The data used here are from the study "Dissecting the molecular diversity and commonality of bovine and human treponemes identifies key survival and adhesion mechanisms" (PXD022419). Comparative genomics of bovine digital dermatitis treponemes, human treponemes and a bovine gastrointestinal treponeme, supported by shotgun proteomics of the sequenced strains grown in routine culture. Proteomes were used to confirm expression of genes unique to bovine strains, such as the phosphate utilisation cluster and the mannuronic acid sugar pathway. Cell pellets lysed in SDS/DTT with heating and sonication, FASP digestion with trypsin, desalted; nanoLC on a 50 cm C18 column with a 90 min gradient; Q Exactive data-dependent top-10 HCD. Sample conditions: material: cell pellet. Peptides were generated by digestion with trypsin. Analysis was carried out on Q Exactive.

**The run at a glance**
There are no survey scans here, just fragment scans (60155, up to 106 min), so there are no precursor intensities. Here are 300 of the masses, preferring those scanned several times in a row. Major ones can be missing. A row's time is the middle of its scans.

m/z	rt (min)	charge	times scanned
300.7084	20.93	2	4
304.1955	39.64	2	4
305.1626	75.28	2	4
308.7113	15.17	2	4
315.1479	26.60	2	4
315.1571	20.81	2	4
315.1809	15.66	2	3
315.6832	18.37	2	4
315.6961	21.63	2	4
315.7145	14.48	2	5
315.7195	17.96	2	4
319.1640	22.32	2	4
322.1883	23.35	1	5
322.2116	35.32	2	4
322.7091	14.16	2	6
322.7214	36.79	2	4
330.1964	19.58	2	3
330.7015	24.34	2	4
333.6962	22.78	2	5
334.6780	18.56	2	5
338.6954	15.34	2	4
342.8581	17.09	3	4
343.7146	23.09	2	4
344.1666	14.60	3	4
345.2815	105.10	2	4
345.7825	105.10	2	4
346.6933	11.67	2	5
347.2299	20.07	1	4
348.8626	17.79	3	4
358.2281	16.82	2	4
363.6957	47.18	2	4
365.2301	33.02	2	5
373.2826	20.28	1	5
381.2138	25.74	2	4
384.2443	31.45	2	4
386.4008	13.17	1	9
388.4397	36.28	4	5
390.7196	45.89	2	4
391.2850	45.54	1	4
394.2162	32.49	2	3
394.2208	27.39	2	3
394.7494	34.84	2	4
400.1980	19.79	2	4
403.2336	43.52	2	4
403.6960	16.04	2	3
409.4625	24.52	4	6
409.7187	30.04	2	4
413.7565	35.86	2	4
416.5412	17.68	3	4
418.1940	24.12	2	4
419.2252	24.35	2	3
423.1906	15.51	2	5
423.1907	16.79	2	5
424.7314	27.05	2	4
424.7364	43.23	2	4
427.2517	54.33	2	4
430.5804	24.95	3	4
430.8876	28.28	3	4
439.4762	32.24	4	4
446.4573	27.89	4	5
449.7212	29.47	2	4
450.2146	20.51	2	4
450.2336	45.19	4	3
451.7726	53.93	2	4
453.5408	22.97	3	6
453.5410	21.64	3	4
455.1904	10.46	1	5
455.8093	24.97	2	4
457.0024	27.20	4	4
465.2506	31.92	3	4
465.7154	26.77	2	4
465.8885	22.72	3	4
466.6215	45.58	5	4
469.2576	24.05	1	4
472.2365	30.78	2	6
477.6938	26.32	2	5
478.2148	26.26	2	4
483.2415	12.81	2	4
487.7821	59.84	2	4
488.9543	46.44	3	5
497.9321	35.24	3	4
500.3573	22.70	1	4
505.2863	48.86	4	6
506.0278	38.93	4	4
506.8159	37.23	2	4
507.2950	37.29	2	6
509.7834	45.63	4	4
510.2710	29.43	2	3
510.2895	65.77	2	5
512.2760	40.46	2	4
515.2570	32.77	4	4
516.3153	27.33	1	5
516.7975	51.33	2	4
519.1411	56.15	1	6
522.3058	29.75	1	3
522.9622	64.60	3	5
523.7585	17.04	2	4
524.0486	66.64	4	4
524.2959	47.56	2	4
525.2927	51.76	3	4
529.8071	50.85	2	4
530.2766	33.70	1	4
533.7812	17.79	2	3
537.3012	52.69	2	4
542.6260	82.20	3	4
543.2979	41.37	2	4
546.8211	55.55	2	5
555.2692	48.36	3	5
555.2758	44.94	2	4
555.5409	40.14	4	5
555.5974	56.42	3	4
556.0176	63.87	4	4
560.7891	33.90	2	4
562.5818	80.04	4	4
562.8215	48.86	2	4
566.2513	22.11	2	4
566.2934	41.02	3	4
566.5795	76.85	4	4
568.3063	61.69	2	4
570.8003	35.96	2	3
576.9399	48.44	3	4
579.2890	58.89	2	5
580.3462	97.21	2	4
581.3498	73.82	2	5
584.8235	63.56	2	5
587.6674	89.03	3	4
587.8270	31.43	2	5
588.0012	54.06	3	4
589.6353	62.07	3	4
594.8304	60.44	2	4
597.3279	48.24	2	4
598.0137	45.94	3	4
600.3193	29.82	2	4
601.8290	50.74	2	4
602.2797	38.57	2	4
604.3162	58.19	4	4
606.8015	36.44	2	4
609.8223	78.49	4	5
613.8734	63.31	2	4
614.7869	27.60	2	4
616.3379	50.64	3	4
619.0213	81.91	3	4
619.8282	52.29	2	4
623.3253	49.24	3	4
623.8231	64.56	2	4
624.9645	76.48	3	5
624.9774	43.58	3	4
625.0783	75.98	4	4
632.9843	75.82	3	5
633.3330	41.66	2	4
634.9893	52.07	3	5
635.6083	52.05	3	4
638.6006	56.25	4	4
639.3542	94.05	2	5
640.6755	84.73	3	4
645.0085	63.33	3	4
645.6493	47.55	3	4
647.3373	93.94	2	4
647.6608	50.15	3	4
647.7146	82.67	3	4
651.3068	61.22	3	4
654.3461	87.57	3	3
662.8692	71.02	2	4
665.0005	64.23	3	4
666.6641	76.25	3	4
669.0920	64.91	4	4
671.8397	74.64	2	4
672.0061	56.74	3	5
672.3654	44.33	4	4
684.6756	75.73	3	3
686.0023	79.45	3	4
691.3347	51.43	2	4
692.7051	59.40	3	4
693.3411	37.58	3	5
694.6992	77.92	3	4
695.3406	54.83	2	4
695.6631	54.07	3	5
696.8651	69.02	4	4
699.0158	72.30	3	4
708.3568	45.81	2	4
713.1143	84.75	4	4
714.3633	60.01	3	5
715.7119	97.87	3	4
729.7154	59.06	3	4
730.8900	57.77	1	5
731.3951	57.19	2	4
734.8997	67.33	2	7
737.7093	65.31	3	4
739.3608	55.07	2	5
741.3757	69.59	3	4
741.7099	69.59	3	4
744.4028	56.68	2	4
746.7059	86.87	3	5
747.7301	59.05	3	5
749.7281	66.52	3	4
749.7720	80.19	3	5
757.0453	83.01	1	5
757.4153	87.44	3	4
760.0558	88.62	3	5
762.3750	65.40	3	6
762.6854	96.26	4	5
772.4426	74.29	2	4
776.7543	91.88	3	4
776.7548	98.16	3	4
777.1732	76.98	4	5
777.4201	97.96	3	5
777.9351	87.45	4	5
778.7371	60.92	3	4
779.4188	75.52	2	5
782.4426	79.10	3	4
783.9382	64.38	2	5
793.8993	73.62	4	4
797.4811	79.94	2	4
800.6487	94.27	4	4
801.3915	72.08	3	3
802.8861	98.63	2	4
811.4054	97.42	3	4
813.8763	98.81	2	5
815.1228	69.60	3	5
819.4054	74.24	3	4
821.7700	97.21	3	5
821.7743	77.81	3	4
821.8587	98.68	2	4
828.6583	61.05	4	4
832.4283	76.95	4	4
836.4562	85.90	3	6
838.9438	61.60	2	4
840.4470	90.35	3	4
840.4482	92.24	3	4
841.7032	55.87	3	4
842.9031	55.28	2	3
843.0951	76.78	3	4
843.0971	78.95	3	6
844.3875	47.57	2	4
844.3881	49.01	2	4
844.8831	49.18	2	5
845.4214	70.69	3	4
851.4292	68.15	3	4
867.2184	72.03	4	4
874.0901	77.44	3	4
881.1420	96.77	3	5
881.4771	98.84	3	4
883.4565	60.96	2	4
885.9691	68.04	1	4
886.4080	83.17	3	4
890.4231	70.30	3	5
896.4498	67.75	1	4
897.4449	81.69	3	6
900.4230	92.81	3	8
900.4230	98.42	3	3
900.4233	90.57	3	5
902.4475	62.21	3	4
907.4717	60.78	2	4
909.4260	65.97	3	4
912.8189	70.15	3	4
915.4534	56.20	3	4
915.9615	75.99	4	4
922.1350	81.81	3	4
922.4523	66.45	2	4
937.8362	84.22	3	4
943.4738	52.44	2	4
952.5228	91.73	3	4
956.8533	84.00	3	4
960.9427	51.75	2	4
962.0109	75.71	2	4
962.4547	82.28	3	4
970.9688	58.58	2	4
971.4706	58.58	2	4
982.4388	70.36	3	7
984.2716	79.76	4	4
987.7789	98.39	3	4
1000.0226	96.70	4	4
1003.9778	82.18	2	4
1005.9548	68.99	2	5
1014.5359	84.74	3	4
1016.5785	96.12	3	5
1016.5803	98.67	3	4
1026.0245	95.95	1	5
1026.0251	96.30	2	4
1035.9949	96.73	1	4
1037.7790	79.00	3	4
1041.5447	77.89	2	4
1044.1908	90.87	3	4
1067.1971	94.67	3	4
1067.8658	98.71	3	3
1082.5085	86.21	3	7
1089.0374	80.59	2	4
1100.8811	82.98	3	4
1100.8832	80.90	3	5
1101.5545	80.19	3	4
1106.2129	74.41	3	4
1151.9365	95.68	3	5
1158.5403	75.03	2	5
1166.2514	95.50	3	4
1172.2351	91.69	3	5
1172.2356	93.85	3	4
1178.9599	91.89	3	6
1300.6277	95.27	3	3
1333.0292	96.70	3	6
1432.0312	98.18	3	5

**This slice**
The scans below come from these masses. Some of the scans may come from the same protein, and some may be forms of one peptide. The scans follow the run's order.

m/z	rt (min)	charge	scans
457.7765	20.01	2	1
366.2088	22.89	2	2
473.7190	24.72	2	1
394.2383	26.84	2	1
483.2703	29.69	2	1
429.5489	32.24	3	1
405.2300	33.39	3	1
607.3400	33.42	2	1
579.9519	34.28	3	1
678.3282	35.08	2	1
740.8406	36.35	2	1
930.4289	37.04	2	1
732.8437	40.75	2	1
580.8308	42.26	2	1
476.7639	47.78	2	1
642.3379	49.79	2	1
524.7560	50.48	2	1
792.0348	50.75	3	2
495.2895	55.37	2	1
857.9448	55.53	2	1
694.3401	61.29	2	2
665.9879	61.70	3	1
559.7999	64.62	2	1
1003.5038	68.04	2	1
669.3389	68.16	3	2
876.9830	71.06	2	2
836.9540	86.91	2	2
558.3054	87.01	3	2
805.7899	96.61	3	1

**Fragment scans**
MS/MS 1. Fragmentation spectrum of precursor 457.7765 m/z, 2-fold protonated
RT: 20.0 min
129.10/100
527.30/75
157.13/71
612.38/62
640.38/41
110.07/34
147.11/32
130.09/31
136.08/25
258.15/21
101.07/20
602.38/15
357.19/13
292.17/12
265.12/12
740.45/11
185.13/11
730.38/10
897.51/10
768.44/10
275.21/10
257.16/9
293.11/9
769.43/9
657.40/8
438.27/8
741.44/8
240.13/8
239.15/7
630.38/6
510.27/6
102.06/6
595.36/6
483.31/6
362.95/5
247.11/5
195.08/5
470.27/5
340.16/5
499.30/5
Candidates:
1. RAEIGLQK (0.99)
Protein: ABC transporter permease (FUT82_07555, A0A0B7GVT5, Treponema phagedenis)
Fragment assignments: 101.07 [imm. Q], 102.06 [imm. E], 129.10 [y1-H2O], 130.09 [y1-NH3], 147.11 [y1], 257.16 [y2-H2O], 258.15 [y2-NH3], 340.16 [b3-NH3], 357.19 [b3], 470.27 [b4], 499.30 [a5], 510.27 [b5-NH3], 527.30 [b5], 612.38 [a6], 640.38 [b6], 740.45 [a7], 768.44 [b7]

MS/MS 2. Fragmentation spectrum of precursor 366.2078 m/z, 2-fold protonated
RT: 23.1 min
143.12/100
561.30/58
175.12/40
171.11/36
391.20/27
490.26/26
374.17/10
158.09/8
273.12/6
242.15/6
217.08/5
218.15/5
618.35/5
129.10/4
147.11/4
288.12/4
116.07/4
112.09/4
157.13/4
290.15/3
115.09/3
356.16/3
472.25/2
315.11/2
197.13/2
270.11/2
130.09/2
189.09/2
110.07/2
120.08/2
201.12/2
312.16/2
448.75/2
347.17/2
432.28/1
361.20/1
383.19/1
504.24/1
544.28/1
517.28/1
Candidates:
1. GLAVTDR (0.99)
Protein: Isoleucine--tRNA ligase (ileS, A0A0B7GSV4, Treponema phagedenis)
Fragment assignments: 112.09 [imm. R-NH3], 143.12 [a2], 158.09 [y1-NH3], 171.11 [b2], 175.12 [y1], 189.09 [internal TD-CO], 201.12 [internal VT], 217.08 [internal TD], 242.15 [b3], 273.12 [y2-NH3], 290.15 [y2], 374.17 [y3-NH3], 391.20 [y3], 472.25 [y4-H2O], 490.26 [y4], 544.28 [y5-NH3], 561.30 [y5]

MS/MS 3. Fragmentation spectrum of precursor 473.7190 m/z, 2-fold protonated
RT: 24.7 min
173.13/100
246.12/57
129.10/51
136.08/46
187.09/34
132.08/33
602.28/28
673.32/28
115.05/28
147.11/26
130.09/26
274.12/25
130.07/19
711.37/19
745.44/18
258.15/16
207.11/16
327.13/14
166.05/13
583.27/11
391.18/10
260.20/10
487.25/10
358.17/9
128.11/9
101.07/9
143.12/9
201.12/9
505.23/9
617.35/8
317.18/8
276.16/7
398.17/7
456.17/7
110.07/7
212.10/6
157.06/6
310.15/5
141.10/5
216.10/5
Candidates:
1. SWAPNDEK (0.99)
Protein: Transcriptional coactivator p15 (PC4) C-terminal domain-containing protein (FUT82_04540, A0A0B7GTJ1, Treponema phagedenis)
Fragment assignments: 129.10 [y1-H2O], 130.09 [y1-NH3], 147.11 [y1], 246.12 [a2], 258.15 [y2-H2O], 274.12 [b2], 276.16 [y2], 327.13 [internal PND], 391.18 [y3], 398.17 [internal APND], 456.17 [internal PNDE], 505.23 [y4], 602.28 [y5], 673.32 [y6]

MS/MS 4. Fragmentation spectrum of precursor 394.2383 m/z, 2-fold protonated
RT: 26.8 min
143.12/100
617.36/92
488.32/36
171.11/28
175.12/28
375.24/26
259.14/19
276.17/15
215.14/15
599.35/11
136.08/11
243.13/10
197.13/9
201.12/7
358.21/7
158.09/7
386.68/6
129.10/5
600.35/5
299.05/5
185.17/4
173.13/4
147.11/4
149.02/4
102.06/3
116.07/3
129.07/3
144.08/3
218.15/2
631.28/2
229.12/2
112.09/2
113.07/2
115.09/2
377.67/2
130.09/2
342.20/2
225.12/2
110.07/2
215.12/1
Candidates:
1. AVEIVTR (0.99)
Protein: Isoleucine--tRNA ligase (ileS, A0A0B7GSV4, Treponema phagedenis)
Fragment assignments: 102.06 [imm. E], 112.09 [imm. R-NH3], 143.12 [a2], 158.09 [y1-NH3], 171.11 [b2], 173.13 [internal VT-CO], 175.12 [y1], 201.12 [internal VT], 215.14 [internal EI-CO], 225.12 [internal EI-H2O], 229.12 [internal VE], 243.13 [internal EI], 259.14 [y2-NH3], 276.17 [y2], 342.20 [internal VEI], 358.21 [y3-NH3], 375.24 [y3], 488.32 [y4], 599.35 [y5-H2O], 617.36 [y5]

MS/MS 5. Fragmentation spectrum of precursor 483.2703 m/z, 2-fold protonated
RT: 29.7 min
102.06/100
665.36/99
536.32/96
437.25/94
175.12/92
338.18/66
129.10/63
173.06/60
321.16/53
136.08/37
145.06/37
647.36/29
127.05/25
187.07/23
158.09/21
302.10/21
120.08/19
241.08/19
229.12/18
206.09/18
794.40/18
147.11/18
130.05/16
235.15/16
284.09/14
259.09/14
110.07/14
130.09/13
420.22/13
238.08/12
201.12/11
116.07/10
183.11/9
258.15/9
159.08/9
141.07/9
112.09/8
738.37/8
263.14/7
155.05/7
Candidates:
1. KVLDFSEK (0.90)
Protein: ornithine decarboxylase (FUT82_06610, A0A0B7GQF9, Treponema phagedenis)
Fragment assignments: 102.06 [imm. E], 120.08 [imm. F], 129.10 [y1-H2O], 130.09 [y1-NH3], 147.11 [y1], 258.15 [y2-H2O], 738.37 [y6]
Further peaks fit a co-eluting peptide: DGEEVVYR/2 at m/z 483.73, with 173.06 [b2], 175.12 [y1], 302.10 [b3], 338.18 [y2], 437.25 [y3], 536.32 [y4], 665.36 [y5], 794.40 [y6]

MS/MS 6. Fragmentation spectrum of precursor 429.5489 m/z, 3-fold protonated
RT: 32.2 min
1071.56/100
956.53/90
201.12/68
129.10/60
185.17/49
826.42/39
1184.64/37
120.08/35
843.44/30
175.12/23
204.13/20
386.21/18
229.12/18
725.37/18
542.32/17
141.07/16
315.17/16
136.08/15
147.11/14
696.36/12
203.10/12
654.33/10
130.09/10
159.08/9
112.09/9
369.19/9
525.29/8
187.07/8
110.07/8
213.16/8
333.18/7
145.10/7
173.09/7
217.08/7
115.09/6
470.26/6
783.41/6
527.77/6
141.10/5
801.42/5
Candidates:
1. ADEFKYTVEGK (0.99)
Protein: Transcriptional coactivator p15 (PC4) C-terminal domain-containing protein (FUT82_04540, A0A0B7GTJ1, Treponema phagedenis)
Fragment assignments: 120.08 [imm. F], 129.10 [y1-H2O], 130.09 [y1-NH3], 136.08 [imm. Y], 147.11 [y1], 159.08 [a2], 187.07 [b2], 204.13 [y2], 315.17 [y3-H2O], 333.18 [y3], 696.36 [y6]
Further peaks fit a co-eluting peptide: VLDITAERPNR/3 at m/z 428.58, with 175.12 [y1], 213.16 [b2], 386.21 [y3], 542.32 [b5], 843.44 [y7], 956.53 [y8], 1071.56 [y9], 1184.64 [y10]

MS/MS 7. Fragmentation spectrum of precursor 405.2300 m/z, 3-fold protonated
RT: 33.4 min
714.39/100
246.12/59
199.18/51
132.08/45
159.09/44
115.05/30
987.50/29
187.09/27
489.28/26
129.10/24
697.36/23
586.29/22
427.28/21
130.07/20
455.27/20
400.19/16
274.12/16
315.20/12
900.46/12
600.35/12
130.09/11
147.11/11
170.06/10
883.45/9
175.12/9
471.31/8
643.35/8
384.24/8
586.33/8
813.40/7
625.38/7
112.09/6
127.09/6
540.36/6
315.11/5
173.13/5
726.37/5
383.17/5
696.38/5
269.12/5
Candidates:
1. LISWNERPAK (0.99)
Protein: Transcriptional coactivator p15 (PC4) C-terminal domain-containing protein (FUT82_04540, A0A0B7GTJ1, Treponema phagedenis)
Fragment assignments: 112.09 [imm. R-NH3], 129.10 [y1-H2O], 130.09 [y1-NH3], 147.11 [y1], 159.09 [imm. W], 199.18 [a2], 246.12 [internal SW-CO], 274.12 [internal SW], 315.20 [y3], 400.19 [internal NER], 471.31 [y4], 600.35 [y5], 696.38 [y6-H2O], 697.36 [y6-NH3], 714.39 [y6], 883.45 [y7-NH3], 900.46 [y7], 987.50 [y8]
Further peaks fit a co-eluting peptide: RLNALGPGGLSR/3 at m/z 404.24, with 175.12 [y1], 384.24 [b3], 455.27 [b4], 489.28 [y5], 586.33 [y6], 625.38 [b6], 643.35 [y7]

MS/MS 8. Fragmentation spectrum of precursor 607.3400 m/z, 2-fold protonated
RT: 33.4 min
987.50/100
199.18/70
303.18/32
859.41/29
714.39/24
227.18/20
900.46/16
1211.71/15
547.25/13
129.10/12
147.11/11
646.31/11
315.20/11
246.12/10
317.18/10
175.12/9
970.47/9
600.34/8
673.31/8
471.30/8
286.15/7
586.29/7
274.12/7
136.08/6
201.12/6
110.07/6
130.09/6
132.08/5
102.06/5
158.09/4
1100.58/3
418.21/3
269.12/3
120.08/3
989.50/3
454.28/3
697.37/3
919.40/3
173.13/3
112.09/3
The same neutral mass as scan 7, in a different charge state and at about the same time. The peaks in common include scan 7's y1, y3, y4, y5, y6, y7 and y8.
Candidates:
1. LISWNERPAK (0.99)
Protein: Transcriptional coactivator p15 (PC4) C-terminal domain-containing protein (FUT82_04540, A0A0B7GTJ1, Treponema phagedenis)
Fragment assignments: 102.06 [imm. E], 112.09 [imm. R-NH3], 129.10 [y1-H2O], 130.09 [y1-NH3], 147.11 [y1], 199.18 [a2], 201.12 [y2-NH3], 227.18 [b2], 246.12 [internal SW-CO], 274.12 [internal SW], 286.15 [internal ER], 315.20 [y3], 454.28 [y4-NH3], 471.30 [y4], 600.34 [y5], 697.37 [y6-NH3], 714.39 [y6], 900.46 [y7], 970.47 [y8-NH3], 987.50 [y8], 1100.58 [y9]

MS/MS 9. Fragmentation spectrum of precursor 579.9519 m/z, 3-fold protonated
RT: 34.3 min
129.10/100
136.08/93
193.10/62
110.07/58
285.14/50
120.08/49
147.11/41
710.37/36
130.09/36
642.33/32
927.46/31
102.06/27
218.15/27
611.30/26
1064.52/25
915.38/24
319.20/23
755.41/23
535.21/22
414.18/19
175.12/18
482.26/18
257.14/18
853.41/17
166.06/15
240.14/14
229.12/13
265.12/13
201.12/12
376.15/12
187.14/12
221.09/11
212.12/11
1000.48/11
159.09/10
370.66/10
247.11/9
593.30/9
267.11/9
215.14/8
Candidates:
1. FHEKEDELVEYTAK (0.99)
Protein: Isoleucine--tRNA ligase (ileS, A0A0B7GSV4, Treponema phagedenis)
Fragment assignments: 102.06 [imm. E], 110.07 [imm. H], 120.08 [imm. F], 129.10 [y1-H2O], 130.09 [y1-NH3], 136.08 [imm. Y], 147.11 [y1], 201.12 [y2-NH3], 218.15 [y2], 229.12 [internal VE], 247.11 [internal YT-H2O], 257.14 [a2], 265.12 [internal YT], 267.11 [internal HE], 285.14 [b2], 319.20 [y3], 414.18 [b3], 482.26 [y4], 593.30 [y5-H2O], 611.30 [y5], 710.37 [y6], 915.38 [b7]

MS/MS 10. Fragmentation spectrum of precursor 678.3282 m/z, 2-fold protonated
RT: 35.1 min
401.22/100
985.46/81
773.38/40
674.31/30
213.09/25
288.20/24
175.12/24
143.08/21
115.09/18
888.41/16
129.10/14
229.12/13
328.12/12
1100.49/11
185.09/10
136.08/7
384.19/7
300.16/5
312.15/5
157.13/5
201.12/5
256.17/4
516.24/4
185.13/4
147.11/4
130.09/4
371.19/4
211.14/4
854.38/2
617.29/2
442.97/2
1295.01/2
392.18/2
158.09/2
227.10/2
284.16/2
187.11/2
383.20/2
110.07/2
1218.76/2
Candidates:
1. AAIDPDVGTDPER (0.99)
Protein: Uncharacterized protein (FUT82_08955, A0A0B7GSU9, Treponema phagedenis)
Fragment assignments: 115.09 [a2], 143.08 [b2], 157.13 [internal AI-CO], 158.09 [y1-NH3], 175.12 [y1], 185.09 [internal DP-CO], 185.13 [internal AI], 201.12 [internal ID-CO], 213.09 [internal DP], 227.10 [internal PE], 229.12 [internal ID], 256.17 [b3], 300.16 [internal AID], 312.15 [internal PDV], 328.12 [internal DPD], 371.19 [b4], 383.20 [y3-H2O], 384.19 [y3-NH3], 401.22 [y3], 516.24 [y4], 617.29 [y5], 674.31 [y6], 773.38 [y7], 888.41 [y8], 985.46 [y9], 1100.49 [y10]

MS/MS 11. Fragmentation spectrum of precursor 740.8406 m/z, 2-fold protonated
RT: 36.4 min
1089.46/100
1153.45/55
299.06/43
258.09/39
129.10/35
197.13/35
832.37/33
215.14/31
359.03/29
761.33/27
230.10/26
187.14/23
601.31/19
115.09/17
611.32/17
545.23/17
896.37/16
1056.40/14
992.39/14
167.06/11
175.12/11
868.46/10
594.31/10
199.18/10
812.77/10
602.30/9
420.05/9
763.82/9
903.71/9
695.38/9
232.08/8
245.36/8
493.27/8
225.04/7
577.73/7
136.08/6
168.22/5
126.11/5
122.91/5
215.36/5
Candidates:
1. ITIPC(+57.02)AC(+57.02)GGTM(+15.99)QR (0.90)
Protein: Isoleucine--tRNA ligase (ileS, A0A0B7GSV4, Treponema phagedenis)
Fragment assignments: 175.12 [y1], 187.14 [a2], 197.13 [b2-H2O], 215.14 [b2], 601.31 [y6-CH4SO], 761.33 [y7-CH4SO], 896.37 [y8], 1056.40 [y9], 1089.46 [y10-CH4SO], 1153.45 [y10]

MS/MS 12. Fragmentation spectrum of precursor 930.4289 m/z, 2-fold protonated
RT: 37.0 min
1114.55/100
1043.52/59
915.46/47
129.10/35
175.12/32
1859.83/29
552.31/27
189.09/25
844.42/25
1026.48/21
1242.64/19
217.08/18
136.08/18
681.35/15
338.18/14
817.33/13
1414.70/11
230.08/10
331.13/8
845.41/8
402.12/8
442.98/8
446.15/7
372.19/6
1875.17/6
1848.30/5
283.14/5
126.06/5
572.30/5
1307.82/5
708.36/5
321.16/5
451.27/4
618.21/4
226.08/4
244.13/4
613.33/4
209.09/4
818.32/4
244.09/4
Candidates:
1. SENDGDKAQAYETLYR (0.99)
Protein: Isoleucine--tRNA ligase (ileS, A0A0B7GSV4, Treponema phagedenis)
Fragment assignments: 136.08 [imm. Y], 175.12 [y1], 189.09 [a2], 217.08 [b2], 226.08 [internal EN-H2O], 230.08 [internal ND], 244.09 [internal EN], 244.13 [internal DK], 321.16 [y2-NH3], 331.13 [b3], 338.18 [y2], 372.19 [internal GDKA], 402.12 [internal NDGD], 446.15 [b4], 451.27 [y3], 552.31 [y4], 618.21 [b6], 681.35 [y5], 817.33 [b8], 844.42 [y6], 915.46 [y7], 1026.48 [y8-NH3], 1043.52 [y8], 1114.55 [y9], 1242.64 [y10], 1414.70 [y12], 1859.83 [precursor]

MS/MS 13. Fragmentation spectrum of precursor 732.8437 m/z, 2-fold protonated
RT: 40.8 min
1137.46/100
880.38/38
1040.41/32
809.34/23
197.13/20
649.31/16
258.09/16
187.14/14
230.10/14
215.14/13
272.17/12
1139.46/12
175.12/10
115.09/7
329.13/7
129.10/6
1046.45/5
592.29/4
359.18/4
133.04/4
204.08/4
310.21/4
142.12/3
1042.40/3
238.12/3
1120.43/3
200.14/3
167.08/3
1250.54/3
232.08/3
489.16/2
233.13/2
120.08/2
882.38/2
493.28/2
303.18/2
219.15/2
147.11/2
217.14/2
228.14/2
Against scan 11, this peptide measures about 15.99 Da lighter. The peaks in common include scan 11's b2 and y1. Moved by the same mass: scan 11's y8 to 880.38, y9 to 1040.41, y10 to 1137.46.
Candidates:
1. ITIPC(+57.02)AC(+57.02)GGTMQR (0.99)
Protein: Isoleucine--tRNA ligase (ileS, A0A0B7GSV4, Treponema phagedenis)
Fragment assignments: 133.04 [imm. C(cam)], 175.12 [y1], 187.14 [a2], 197.13 [b2-H2O], 204.08 [internal C(+57.02)A-CO], 215.14 [b2], 230.10 [internal PC(+57.02)-CO], 232.08 [internal C(+57.02)A], 258.09 [internal PC(+57.02)], 303.18 [y2], 310.21 [b3-H2O], 329.13 [internal PC(+57.02)A], 592.29 [y5], 649.31 [y6], 809.34 [y7], 880.38 [y8], 1040.41 [y9], 1120.43 [y10-NH3], 1137.46 [y10], 1250.54 [y11]

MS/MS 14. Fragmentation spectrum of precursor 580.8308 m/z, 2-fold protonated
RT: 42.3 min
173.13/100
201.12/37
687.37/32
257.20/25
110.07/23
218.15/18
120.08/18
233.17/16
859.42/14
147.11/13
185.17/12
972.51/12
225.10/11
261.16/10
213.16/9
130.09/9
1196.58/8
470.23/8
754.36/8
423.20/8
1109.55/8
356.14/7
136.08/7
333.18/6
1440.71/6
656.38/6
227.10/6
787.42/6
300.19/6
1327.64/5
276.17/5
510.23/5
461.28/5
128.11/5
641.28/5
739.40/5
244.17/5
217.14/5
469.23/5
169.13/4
Candidates:
1. LFLMHSSVVK (0.90)
Protein: Isoleucine--tRNA ligase (ileS, A0A0B7GSV4, Treponema phagedenis)
Fragment assignments: 110.07 [imm. H], 120.08 [imm. F], 130.09 [y1-NH3], 147.11 [y1], 233.17 [a2], 261.16 [b2], 656.38 [y6], 787.42 [y7]
Further peaks fit a co-eluting peptide: SLVLMSHLGDPEKDAK/3 at m/z 580.64, with 201.12 [b2], 218.15 [y2], 300.19 [b3], 333.18 [y3], 687.37 [y6], 859.42 [y8], 1109.55 [y10], 1327.64 [y12], 1440.71 [y13]

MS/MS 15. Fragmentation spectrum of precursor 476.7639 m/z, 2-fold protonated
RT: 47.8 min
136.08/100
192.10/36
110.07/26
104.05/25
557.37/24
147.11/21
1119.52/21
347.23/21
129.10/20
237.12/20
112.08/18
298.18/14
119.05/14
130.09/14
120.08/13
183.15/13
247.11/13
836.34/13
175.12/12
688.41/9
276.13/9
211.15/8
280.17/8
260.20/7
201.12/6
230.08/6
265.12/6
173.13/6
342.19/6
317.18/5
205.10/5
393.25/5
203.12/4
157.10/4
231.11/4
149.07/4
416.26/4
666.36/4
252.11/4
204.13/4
Candidates:
1. YTMPISLK (0.99)
Protein: ornithine decarboxylase (FUT82_06610, A0A0B7GQF9, Treponema phagedenis)
Fragment assignments: 104.05 [imm. M], 129.10 [y1-H2O], 130.09 [y1-NH3], 136.08 [imm. Y], 147.11 [y1], 173.13 [internal IS-CO], 183.15 [internal PI-CO], 201.12 [internal IS], 211.15 [internal PI], 237.12 [a2], 247.11 [b2-H2O], 260.20 [y2], 265.12 [b2], 280.17 [internal PIS-H2O], 298.18 [internal PIS], 342.19 [internal MPI], 347.23 [y3], 557.37 [y5], 688.41 [y6]

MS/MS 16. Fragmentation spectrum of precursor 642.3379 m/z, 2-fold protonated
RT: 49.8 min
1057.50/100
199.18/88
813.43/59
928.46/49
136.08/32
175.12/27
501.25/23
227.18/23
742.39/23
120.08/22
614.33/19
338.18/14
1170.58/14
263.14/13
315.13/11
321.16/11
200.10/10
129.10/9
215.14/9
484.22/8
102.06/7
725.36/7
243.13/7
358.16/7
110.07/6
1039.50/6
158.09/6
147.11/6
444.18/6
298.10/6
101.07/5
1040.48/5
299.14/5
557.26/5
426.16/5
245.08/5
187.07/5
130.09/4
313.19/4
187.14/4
Candidates:
1. LLEDAQLYYR (0.99)
Protein: Uncharacterized protein (FUT82_08955, A0A0B7GSU9, Treponema phagedenis)
Fragment assignments: 101.07 [imm. Q], 102.06 [imm. E], 136.08 [imm. Y], 158.09 [y1-NH3], 175.12 [y1], 187.07 [internal DA], 199.18 [a2], 200.10 [internal AQ], 215.14 [internal LE-CO], 227.18 [b2], 243.13 [internal LE], 245.08 [internal ED], 313.19 [internal AQL], 315.13 [internal DAQ], 321.16 [y2-NH3], 338.18 [y2], 358.16 [internal LED], 444.18 [internal EDAQ], 484.22 [y3-NH3], 501.25 [y3], 614.33 [y4], 725.36 [y5-NH3], 742.39 [y5], 813.43 [y6], 928.46 [y7], 1039.50 [y8-H2O], 1040.48 [y8-NH3], 1057.50 [y8], 1170.58 [y9]

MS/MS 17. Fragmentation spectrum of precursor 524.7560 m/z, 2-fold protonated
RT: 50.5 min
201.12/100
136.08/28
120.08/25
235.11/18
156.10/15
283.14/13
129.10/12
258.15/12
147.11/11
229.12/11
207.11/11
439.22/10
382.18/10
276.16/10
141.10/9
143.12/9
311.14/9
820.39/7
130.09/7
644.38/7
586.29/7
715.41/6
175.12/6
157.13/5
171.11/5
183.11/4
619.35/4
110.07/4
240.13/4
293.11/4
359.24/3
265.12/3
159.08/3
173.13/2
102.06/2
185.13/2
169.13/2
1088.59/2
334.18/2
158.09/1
Candidates:
1. DIAYFYEK (0.99)
Protein: ornithine decarboxylase (FUT82_06610, A0A0B7GQF9, Treponema phagedenis)
Fragment assignments: 102.06 [imm. E], 120.08 [imm. F], 129.10 [y1-H2O], 130.09 [y1-NH3], 136.08 [imm. Y], 147.11 [y1], 157.13 [internal IA-CO], 185.13 [internal IA], 201.12 [a2], 207.11 [internal AY-CO], 229.12 [b2], 235.11 [internal AY], 258.15 [y2-H2O], 265.12 [internal YE-CO], 276.16 [y2], 283.14 [internal YF-CO], 293.11 [internal YE], 311.14 [internal YF], 382.18 [internal AYF], 439.22 [y3], 586.29 [y4], 820.39 [y6]

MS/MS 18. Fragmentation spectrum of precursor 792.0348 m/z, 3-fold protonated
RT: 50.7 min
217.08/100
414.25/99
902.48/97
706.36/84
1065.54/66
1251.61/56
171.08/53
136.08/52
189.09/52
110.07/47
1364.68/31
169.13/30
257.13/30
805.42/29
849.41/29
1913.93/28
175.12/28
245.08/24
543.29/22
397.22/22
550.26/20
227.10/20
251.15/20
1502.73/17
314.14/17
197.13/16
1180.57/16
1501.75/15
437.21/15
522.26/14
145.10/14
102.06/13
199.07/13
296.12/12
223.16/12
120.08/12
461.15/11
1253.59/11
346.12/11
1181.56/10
Candidates:
1. TDEDPESVHLADYPVYEPAAR (0.99)
Protein: Isoleucine--tRNA ligase (ileS, A0A0B7GSV4, Treponema phagedenis)
Fragment assignments: 102.06 [imm. E], 110.07 [imm. H], 136.08 [imm. Y], 169.13 [internal PV-CO], 175.12 [y1], 189.09 [a2], 197.13 [internal PV], 199.07 [b2-H2O], 217.08 [b2], 223.16 [internal HL-CO], 227.10 [internal PE], 245.08 [internal DE], 251.15 [internal HL], 296.12 [internal PES-H2O], 314.14 [internal PES], 346.12 [b3], 397.22 [y4-NH3], 414.25 [y4], 461.15 [b4], 543.29 [y5], 550.26 [internal PESVH], 706.36 [y6], 805.42 [y7], 902.48 [y8], 1065.54 [y9], 1180.57 [y10], 1251.61 [y11], 1364.68 [y12], 1501.75 [y13], 1913.93 [y17]

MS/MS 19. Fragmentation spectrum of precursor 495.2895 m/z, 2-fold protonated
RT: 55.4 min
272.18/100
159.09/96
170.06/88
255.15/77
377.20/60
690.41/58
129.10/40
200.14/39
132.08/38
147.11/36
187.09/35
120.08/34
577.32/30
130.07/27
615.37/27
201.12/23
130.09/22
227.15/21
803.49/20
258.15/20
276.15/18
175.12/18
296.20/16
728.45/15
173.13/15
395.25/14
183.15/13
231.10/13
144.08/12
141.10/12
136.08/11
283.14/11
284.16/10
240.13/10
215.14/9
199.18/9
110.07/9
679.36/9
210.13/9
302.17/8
Candidates:
1. WILSITEK (0.99)
Protein: Isoleucine--tRNA ligase (ileS, A0A0B7GSV4, Treponema phagedenis)
Fragment assignments: 129.10 [y1-H2O], 130.09 [y1-NH3], 147.11 [y1], 159.09 [imm. W], 173.13 [internal LS-CO], 201.12 [internal LS], 215.14 [internal IT], 231.10 [internal TE], 258.15 [y2-H2O], 272.18 [a2], 276.15 [y2], 284.16 [internal SIT-H2O], 302.17 [internal SIT], 377.20 [y3], 395.25 [b3-H2O], 577.32 [y5], 690.41 [y6], 803.49 [y7]

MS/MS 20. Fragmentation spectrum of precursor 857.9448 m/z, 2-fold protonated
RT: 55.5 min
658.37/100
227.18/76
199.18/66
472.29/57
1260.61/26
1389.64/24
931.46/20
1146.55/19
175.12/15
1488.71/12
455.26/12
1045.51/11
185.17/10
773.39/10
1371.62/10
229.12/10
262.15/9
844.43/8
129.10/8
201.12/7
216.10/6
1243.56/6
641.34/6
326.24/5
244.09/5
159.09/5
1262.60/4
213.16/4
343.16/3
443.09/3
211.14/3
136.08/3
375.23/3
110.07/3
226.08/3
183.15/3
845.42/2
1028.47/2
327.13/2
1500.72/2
Candidates:
1. ILVENTNSADWPLSR (0.99)
Protein: ornithine decarboxylase (FUT82_06610, A0A0B7GQF9, Treponema phagedenis)
Fragment assignments: 159.09 [imm. W], 175.12 [y1], 183.15 [internal PL-CO], 185.17 [internal LV-CO], 199.18 [a2], 201.12 [internal LS], 211.14 [internal PL], 213.16 [internal LV], 216.10 [internal NT], 226.08 [internal EN-H2O], 227.18 [b2], 229.12 [internal VE], 244.09 [internal EN], 262.15 [y2], 326.24 [b3], 343.16 [internal VEN], 375.23 [y3], 455.26 [y4-NH3], 472.29 [y4], 641.34 [y5-NH3], 658.37 [y5], 773.39 [y6], 844.43 [y7], 931.46 [y8], 1028.47 [y9-NH3], 1045.51 [y9], 1146.55 [y10], 1243.56 [y11-NH3], 1260.61 [y11], 1371.62 [y12-H2O], 1389.64 [y12], 1488.71 [y13]

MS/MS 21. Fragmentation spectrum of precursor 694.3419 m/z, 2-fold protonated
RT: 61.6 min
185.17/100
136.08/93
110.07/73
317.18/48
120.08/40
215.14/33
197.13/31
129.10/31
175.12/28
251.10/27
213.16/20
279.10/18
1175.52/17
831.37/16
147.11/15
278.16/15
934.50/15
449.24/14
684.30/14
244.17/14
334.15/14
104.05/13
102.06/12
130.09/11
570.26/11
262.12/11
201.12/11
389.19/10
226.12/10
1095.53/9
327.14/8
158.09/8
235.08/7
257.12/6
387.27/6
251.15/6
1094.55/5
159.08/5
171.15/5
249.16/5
Candidates:
1. VIGTWFNYEMK (0.99)
Protein: ABC transporter permease (FUT82_07555, A0A0B7GVT5, Treponema phagedenis)
Fragment assignments: 102.06 [imm. E], 104.05 [imm. M], 120.08 [imm. F], 129.10 [y1-H2O], 130.09 [y1-NH3], 136.08 [imm. Y], 147.11 [y1], 159.08 [internal GT], 185.17 [a2], 213.16 [b2], 262.12 [internal FN], 278.16 [y2], 334.15 [y5-NH3^2+], 389.19 [y3-H2O], 570.26 [y4], 684.30 [y5], 831.37 [y6], 1175.52 [y9]

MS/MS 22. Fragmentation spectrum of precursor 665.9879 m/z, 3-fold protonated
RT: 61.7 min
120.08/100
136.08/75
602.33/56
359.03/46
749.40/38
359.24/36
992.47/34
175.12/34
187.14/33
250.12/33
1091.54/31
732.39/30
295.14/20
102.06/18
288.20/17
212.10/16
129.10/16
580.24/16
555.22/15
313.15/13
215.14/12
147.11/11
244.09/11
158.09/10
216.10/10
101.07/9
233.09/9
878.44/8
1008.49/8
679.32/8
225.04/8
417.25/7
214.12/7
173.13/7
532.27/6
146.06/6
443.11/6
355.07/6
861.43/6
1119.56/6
Candidates:
1. NYTDPNTVVNEFGADALR (0.90)
Protein: Isoleucine--tRNA ligase (ileS, A0A0B7GSV4, Treponema phagedenis)
Fragment assignments: 102.06 [imm. E], 120.08 [imm. F], 136.08 [imm. Y], 158.09 [y1-NH3], 175.12 [y1], 212.10 [internal PN], 214.12 [internal VN], 216.10 [internal NT], 244.09 [internal NE], 250.12 [a2], 288.20 [y2], 295.14 [internal PNT-H2O], 313.15 [internal PNT], 359.24 [y3], 602.33 [y6], 749.40 [y7], 878.44 [y8], 992.47 [y9], 1091.54 [y10]

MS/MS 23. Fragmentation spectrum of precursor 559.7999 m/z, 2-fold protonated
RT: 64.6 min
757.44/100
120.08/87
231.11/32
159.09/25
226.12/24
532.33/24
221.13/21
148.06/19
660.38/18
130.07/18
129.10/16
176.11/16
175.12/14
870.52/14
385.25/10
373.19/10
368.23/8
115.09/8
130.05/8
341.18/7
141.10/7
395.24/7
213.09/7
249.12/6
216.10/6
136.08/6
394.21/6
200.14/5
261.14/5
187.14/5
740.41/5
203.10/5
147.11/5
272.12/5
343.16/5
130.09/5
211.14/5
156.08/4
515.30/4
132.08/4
Candidates:
1. APDKIFWLE (0.65)
2. other (0.35)
Protein: Uncharacterized protein (FUT82_08955, A0A0B7GSU9, Treponema phagedenis), if the peptide is right
Fragment assignments: 120.08 [imm. F], 130.05 [y1-H2O], 141.10 [a2], 148.06 [y1], 159.09 [imm. W], 261.14 [y2], 341.18 [internal PDK], 394.21 [b4-H2O]
Further peaks fit a co-eluting peptide: FTLPQFPLR/2 at m/z 559.82, with 175.12 [y1], 249.12 [b2], 385.25 [y3], 532.33 [y4], 660.38 [y5], 757.44 [y6], 870.52 [y7]

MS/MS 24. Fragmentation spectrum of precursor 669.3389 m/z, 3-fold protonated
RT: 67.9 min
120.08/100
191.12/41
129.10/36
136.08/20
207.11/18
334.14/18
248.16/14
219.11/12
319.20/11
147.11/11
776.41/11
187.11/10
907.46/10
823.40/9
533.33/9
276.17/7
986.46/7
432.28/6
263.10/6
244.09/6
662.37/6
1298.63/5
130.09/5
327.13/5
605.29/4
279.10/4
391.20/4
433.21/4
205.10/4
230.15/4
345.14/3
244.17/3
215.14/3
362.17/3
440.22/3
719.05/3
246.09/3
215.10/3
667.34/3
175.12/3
Candidates:
1. AFDVFKDYIMNETLATK (0.99)
Protein: Isoleucine--tRNA ligase (ileS, A0A0B7GSV4, Treponema phagedenis)
Fragment assignments: 120.08 [imm. F], 129.10 [y1-H2O], 130.09 [y1-NH3], 136.08 [imm. Y], 147.11 [y1], 187.11 [internal DV-CO], 191.12 [a2], 215.10 [internal DV], 215.14 [internal TL], 219.11 [b2], 230.15 [y2-H2O], 244.09 [internal NE], 246.09 [internal MN], 248.16 [y2], 263.10 [internal FD], 276.17 [internal FK], 279.10 [internal DY], 319.20 [y3], 327.13 [internal NET-H2O], 334.14 [b3], 345.14 [internal NET], 362.17 [internal FDV], 391.20 [internal FKD], 432.28 [y4], 433.21 [b4], 533.33 [y5], 662.37 [y6], 776.41 [y7], 823.40 [b7], 907.46 [y8], 986.46 [b8], 1298.63 [y11]

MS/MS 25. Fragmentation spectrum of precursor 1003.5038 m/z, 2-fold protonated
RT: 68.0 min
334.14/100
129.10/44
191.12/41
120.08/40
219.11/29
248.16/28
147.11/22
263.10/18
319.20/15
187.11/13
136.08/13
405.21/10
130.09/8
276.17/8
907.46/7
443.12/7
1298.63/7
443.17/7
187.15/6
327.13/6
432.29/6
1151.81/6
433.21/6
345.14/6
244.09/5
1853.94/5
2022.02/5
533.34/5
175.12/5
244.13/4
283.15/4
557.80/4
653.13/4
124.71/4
Same neutral mass as scan 24, in a different charge state and at about the same time. Shared peaks include that scan's b3, b4, y1, y2, y3, y5, y8 and y11.
Candidates:
1. AFDVFKDYIMNETLATK (0.99)
Protein: Isoleucine--tRNA ligase (ileS, A0A0B7GSV4, Treponema phagedenis)
Fragment assignments: 120.08 [imm. F], 129.10 [y1-H2O], 130.09 [y1-NH3], 136.08 [imm. Y], 147.11 [y1], 191.12 [a2], 219.11 [b2], 244.09 [internal NE], 244.13 [internal KD], 248.16 [y2], 263.10 [internal FD], 276.17 [internal FK], 319.20 [y3], 327.13 [internal NET-H2O], 334.14 [b3], 345.14 [internal NET], 405.21 [a4], 433.21 [b4], 533.34 [y5], 907.46 [y8], 1298.63 [y11]

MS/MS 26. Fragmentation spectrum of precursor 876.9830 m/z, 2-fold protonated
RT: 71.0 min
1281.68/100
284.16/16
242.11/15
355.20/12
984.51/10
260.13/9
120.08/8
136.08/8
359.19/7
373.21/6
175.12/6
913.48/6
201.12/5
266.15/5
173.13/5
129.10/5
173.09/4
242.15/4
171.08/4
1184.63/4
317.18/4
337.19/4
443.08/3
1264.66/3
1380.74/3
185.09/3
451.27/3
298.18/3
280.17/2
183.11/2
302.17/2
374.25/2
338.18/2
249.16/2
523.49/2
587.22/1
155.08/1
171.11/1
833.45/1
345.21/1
Candidates:
1. ISTAVPSIAGLYELYR (0.99)
Protein: Uncharacterized protein (FUT82_08955, A0A0B7GSU9, Treponema phagedenis)
Fragment assignments: 136.08 [imm. Y], 155.08 [internal TA-H2O], 171.11 [internal AV], 173.09 [internal TA], 173.13 [a2], 175.12 [y1], 183.11 [b2-H2O], 185.09 [internal PS], 201.12 [b2], 242.11 [internal STA-H2O], 242.15 [internal IAG], 260.13 [internal STA], 280.17 [internal PSI-H2O], 284.16 [b3-H2O], 298.18 [internal PSI], 302.17 [b3], 338.18 [y2], 345.21 [a4], 355.20 [b4-H2O], 359.19 [internal STAV], 373.21 [b4], 451.27 [y3], 913.48 [y7], 984.51 [y8], 1184.63 [y10], 1264.66 [y11-NH3], 1281.68 [y11]

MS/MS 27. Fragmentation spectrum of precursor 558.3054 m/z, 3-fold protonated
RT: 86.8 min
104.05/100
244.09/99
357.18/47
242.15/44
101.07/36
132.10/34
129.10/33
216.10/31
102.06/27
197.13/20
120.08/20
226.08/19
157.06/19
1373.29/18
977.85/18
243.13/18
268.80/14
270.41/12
Candidates:
1. NELAALKDLLNSMQI (0.60)
2. other (0.40)
Protein: Transcriptional coactivator p15 (PC4) C-terminal domain-containing protein (FUT82_04540, A0A0B7GTJ1, Treponema phagedenis), if the peptide is right
Fragment assignments: 101.07 [imm. Q], 102.06 [imm. E], 104.05 [imm. M], 132.10 [y1], 216.10 [a2], 226.08 [b2-H2O], 242.15 [y2-H2O], 243.13 [y2-NH3], 244.09 [b2], 357.18 [b3]

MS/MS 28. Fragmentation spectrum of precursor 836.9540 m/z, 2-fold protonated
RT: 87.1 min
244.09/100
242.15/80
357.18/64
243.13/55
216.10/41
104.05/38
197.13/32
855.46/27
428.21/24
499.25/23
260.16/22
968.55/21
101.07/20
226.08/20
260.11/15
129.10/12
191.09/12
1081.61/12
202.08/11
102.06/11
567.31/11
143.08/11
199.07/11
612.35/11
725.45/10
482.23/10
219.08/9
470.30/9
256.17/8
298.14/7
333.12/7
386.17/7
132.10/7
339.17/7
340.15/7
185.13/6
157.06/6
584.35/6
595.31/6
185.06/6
Candidates:
1. NELAALKDLLNSMQI (0.99)
Protein: Transcriptional coactivator p15 (PC4) C-terminal domain-containing protein (FUT82_04540, A0A0B7GTJ1, Treponema phagedenis)
Fragment assignments: 102.06 [imm. E], 104.05 [imm. M], 132.10 [y1], 143.08 [internal AA], 185.13 [internal LA], 191.09 [internal SM-CO], 202.08 [internal NS], 216.10 [a2], 219.08 [internal SM], 226.08 [b2-H2O], 242.15 [y2-H2O], 243.13 [y2-NH3], 244.09 [b2], 256.17 [internal LAA], 260.11 [internal MQ], 260.16 [y2], 333.12 [internal NSM], 339.17 [b3-H2O], 340.15 [b3-NH3], 357.18 [b3], 428.21 [b4], 470.30 [internal LKDL], 482.23 [b5-NH3], 499.25 [b5], 584.35 [a6], 595.31 [b6-NH3], 612.35 [b6], 855.46 [b8], 968.55 [b9], 1081.61 [b10]

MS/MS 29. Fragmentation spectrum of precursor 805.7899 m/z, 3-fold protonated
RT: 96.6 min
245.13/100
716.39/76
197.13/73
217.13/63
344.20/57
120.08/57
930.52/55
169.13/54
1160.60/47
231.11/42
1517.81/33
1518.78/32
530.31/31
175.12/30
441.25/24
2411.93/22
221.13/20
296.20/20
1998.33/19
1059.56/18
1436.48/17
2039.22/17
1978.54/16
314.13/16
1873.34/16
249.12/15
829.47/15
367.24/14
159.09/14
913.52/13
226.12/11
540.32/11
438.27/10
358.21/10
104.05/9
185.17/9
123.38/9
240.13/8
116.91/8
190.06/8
Candidates:
1. FTLVAAPVVPFITETIWQNLR (0.90)
Protein: Isoleucine--tRNA ligase (ileS, A0A0B7GSV4, Treponema phagedenis)
Fragment assignments: 120.08 [imm. F], 159.09 [imm. W], 169.13 [internal PV-CO], 175.12 [y1], 197.13 [internal PV], 217.13 [internal PF-CO], 221.13 [a2], 231.11 [b2-H2O], 240.13 [internal AAP], 245.13 [internal PF], 249.12 [b2], 296.20 [internal PVV], 344.20 [b3-H2O], 358.21 [internal PFI], 367.24 [internal APVV], 530.31 [y4], 540.32 [internal PVVPF], 716.39 [y5], 829.47 [y6], 930.52 [y7], 1059.56 [y8], 1160.60 [y9], 1517.81 [y12]

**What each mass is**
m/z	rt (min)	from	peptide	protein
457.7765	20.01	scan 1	RAEIGLQK	ABC transporter permease (A0A0B7GVT5)
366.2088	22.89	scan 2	GLAVTDR	ileS
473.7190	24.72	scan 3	SWAPNDEK	Transcriptional coactivator p15 (PC4) C-terminal domain-containing protein (A0A0B7GTJ1)
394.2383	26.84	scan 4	AVEIVTR	ileS
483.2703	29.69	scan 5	KVLDFSEK	ornithine decarboxylase (A0A0B7GQF9)
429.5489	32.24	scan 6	ADEFKYTVEGK	Transcriptional coactivator p15 (PC4) C-terminal domain-containing protein (A0A0B7GTJ1)
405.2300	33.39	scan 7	LISWNERPAK	Transcriptional coactivator p15 (PC4) C-terminal domain-containing protein (A0A0B7GTJ1)
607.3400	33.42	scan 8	LISWNERPAK	Transcriptional coactivator p15 (PC4) C-terminal domain-containing protein (A0A0B7GTJ1)
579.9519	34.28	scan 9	FHEKEDELVEYTAK	ileS
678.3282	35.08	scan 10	AAIDPDVGTDPER	Uncharacterized protein (A0A0B7GSU9)
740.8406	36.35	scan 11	ITIPC(+57.02)AC(+57.02)GGTM(+15.99)QR	ileS
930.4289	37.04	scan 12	SENDGDKAQAYETLYR	ileS
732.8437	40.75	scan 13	ITIPC(+57.02)AC(+57.02)GGTMQR	ileS
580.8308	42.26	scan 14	LFLMHSSVVK	ileS
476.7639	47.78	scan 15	YTMPISLK	ornithine decarboxylase (A0A0B7GQF9)
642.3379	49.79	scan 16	LLEDAQLYYR	Uncharacterized protein (A0A0B7GSU9)
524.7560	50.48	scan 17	DIAYFYEK	ornithine decarboxylase (A0A0B7GQF9)
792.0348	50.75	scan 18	TDEDPESVHLADYPVYEPAAR	ileS
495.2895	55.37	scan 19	WILSITEK	ileS
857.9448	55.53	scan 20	ILVENTNSADWPLSR	ornithine decarboxylase (A0A0B7GQF9)
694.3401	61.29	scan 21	VIGTWFNYEMK	ABC transporter permease (A0A0B7GVT5)
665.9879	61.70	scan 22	NYTDPNTVVNEFGADALR	ileS
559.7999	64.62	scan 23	APDKIFWLE (uncertain)	Uncharacterized protein (A0A0B7GSU9), if the peptide is right
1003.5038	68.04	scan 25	AFDVFKDYIMNETLATK	ileS
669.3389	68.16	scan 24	AFDVFKDYIMNETLATK	ileS
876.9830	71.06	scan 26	ISTAVPSIAGLYELYR	Uncharacterized protein (A0A0B7GSU9)
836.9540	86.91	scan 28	NELAALKDLLNSMQI	Transcriptional coactivator p15 (PC4) C-terminal domain-containing protein (A0A0B7GTJ1)
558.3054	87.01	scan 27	NELAALKDLLNSMQI (uncertain)	Transcriptional coactivator p15 (PC4) C-terminal domain-containing protein (A0A0B7GTJ1), if the peptide is right
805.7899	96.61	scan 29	FTLVAAPVVPFITETIWQNLR	ileS

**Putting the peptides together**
- Scans 1 and 21: 2 peptides of ABC transporter permease (FUT82_07555, A0A0B7GVT5, Treponema phagedenis). These scans cover residues 122-132 and 331-338 of its 427 residues.
- Scans 2, 4, 9, 11, 12, 13, 14, 18, 19, 22, 24, 25 and 29: 11 peptides of Isoleucine--tRNA ligase (ileS, A0A0B7GSV4, Treponema phagedenis). These scans cover residues 526-538, 626-653, 720-727, 770-785, 790-831, 866-872, 898-911, 1016-1022 and 1040-1056 of its 1086 residues.
- Scans 3, 6, 7, 8 and 28: 4 peptides of Transcriptional coactivator p15 (PC4) C-terminal domain-containing protein (FUT82_04540, A0A0B7GTJ1, Treponema phagedenis). These scans cover residues 2-12, 29-38, 43-50 and 60-74 of its 74 residues. Scan 27 may belong here too.
- Scans 5, 15, 17 and 20: 4 peptides of ornithine decarboxylase (FUT82_06610, A0A0B7GQF9, Treponema phagedenis). These scans cover residues 14-21, 105-112, 141-155 and 348-355 of its 389 residues.
- Scans 10, 16 and 26: 3 peptides of Uncharacterized protein (FUT82_08955, A0A0B7GSU9, Treponema phagedenis). These scans cover residues 34-49, 75-87 and 90-99 of its 150 residues. Scan 23 may belong here too.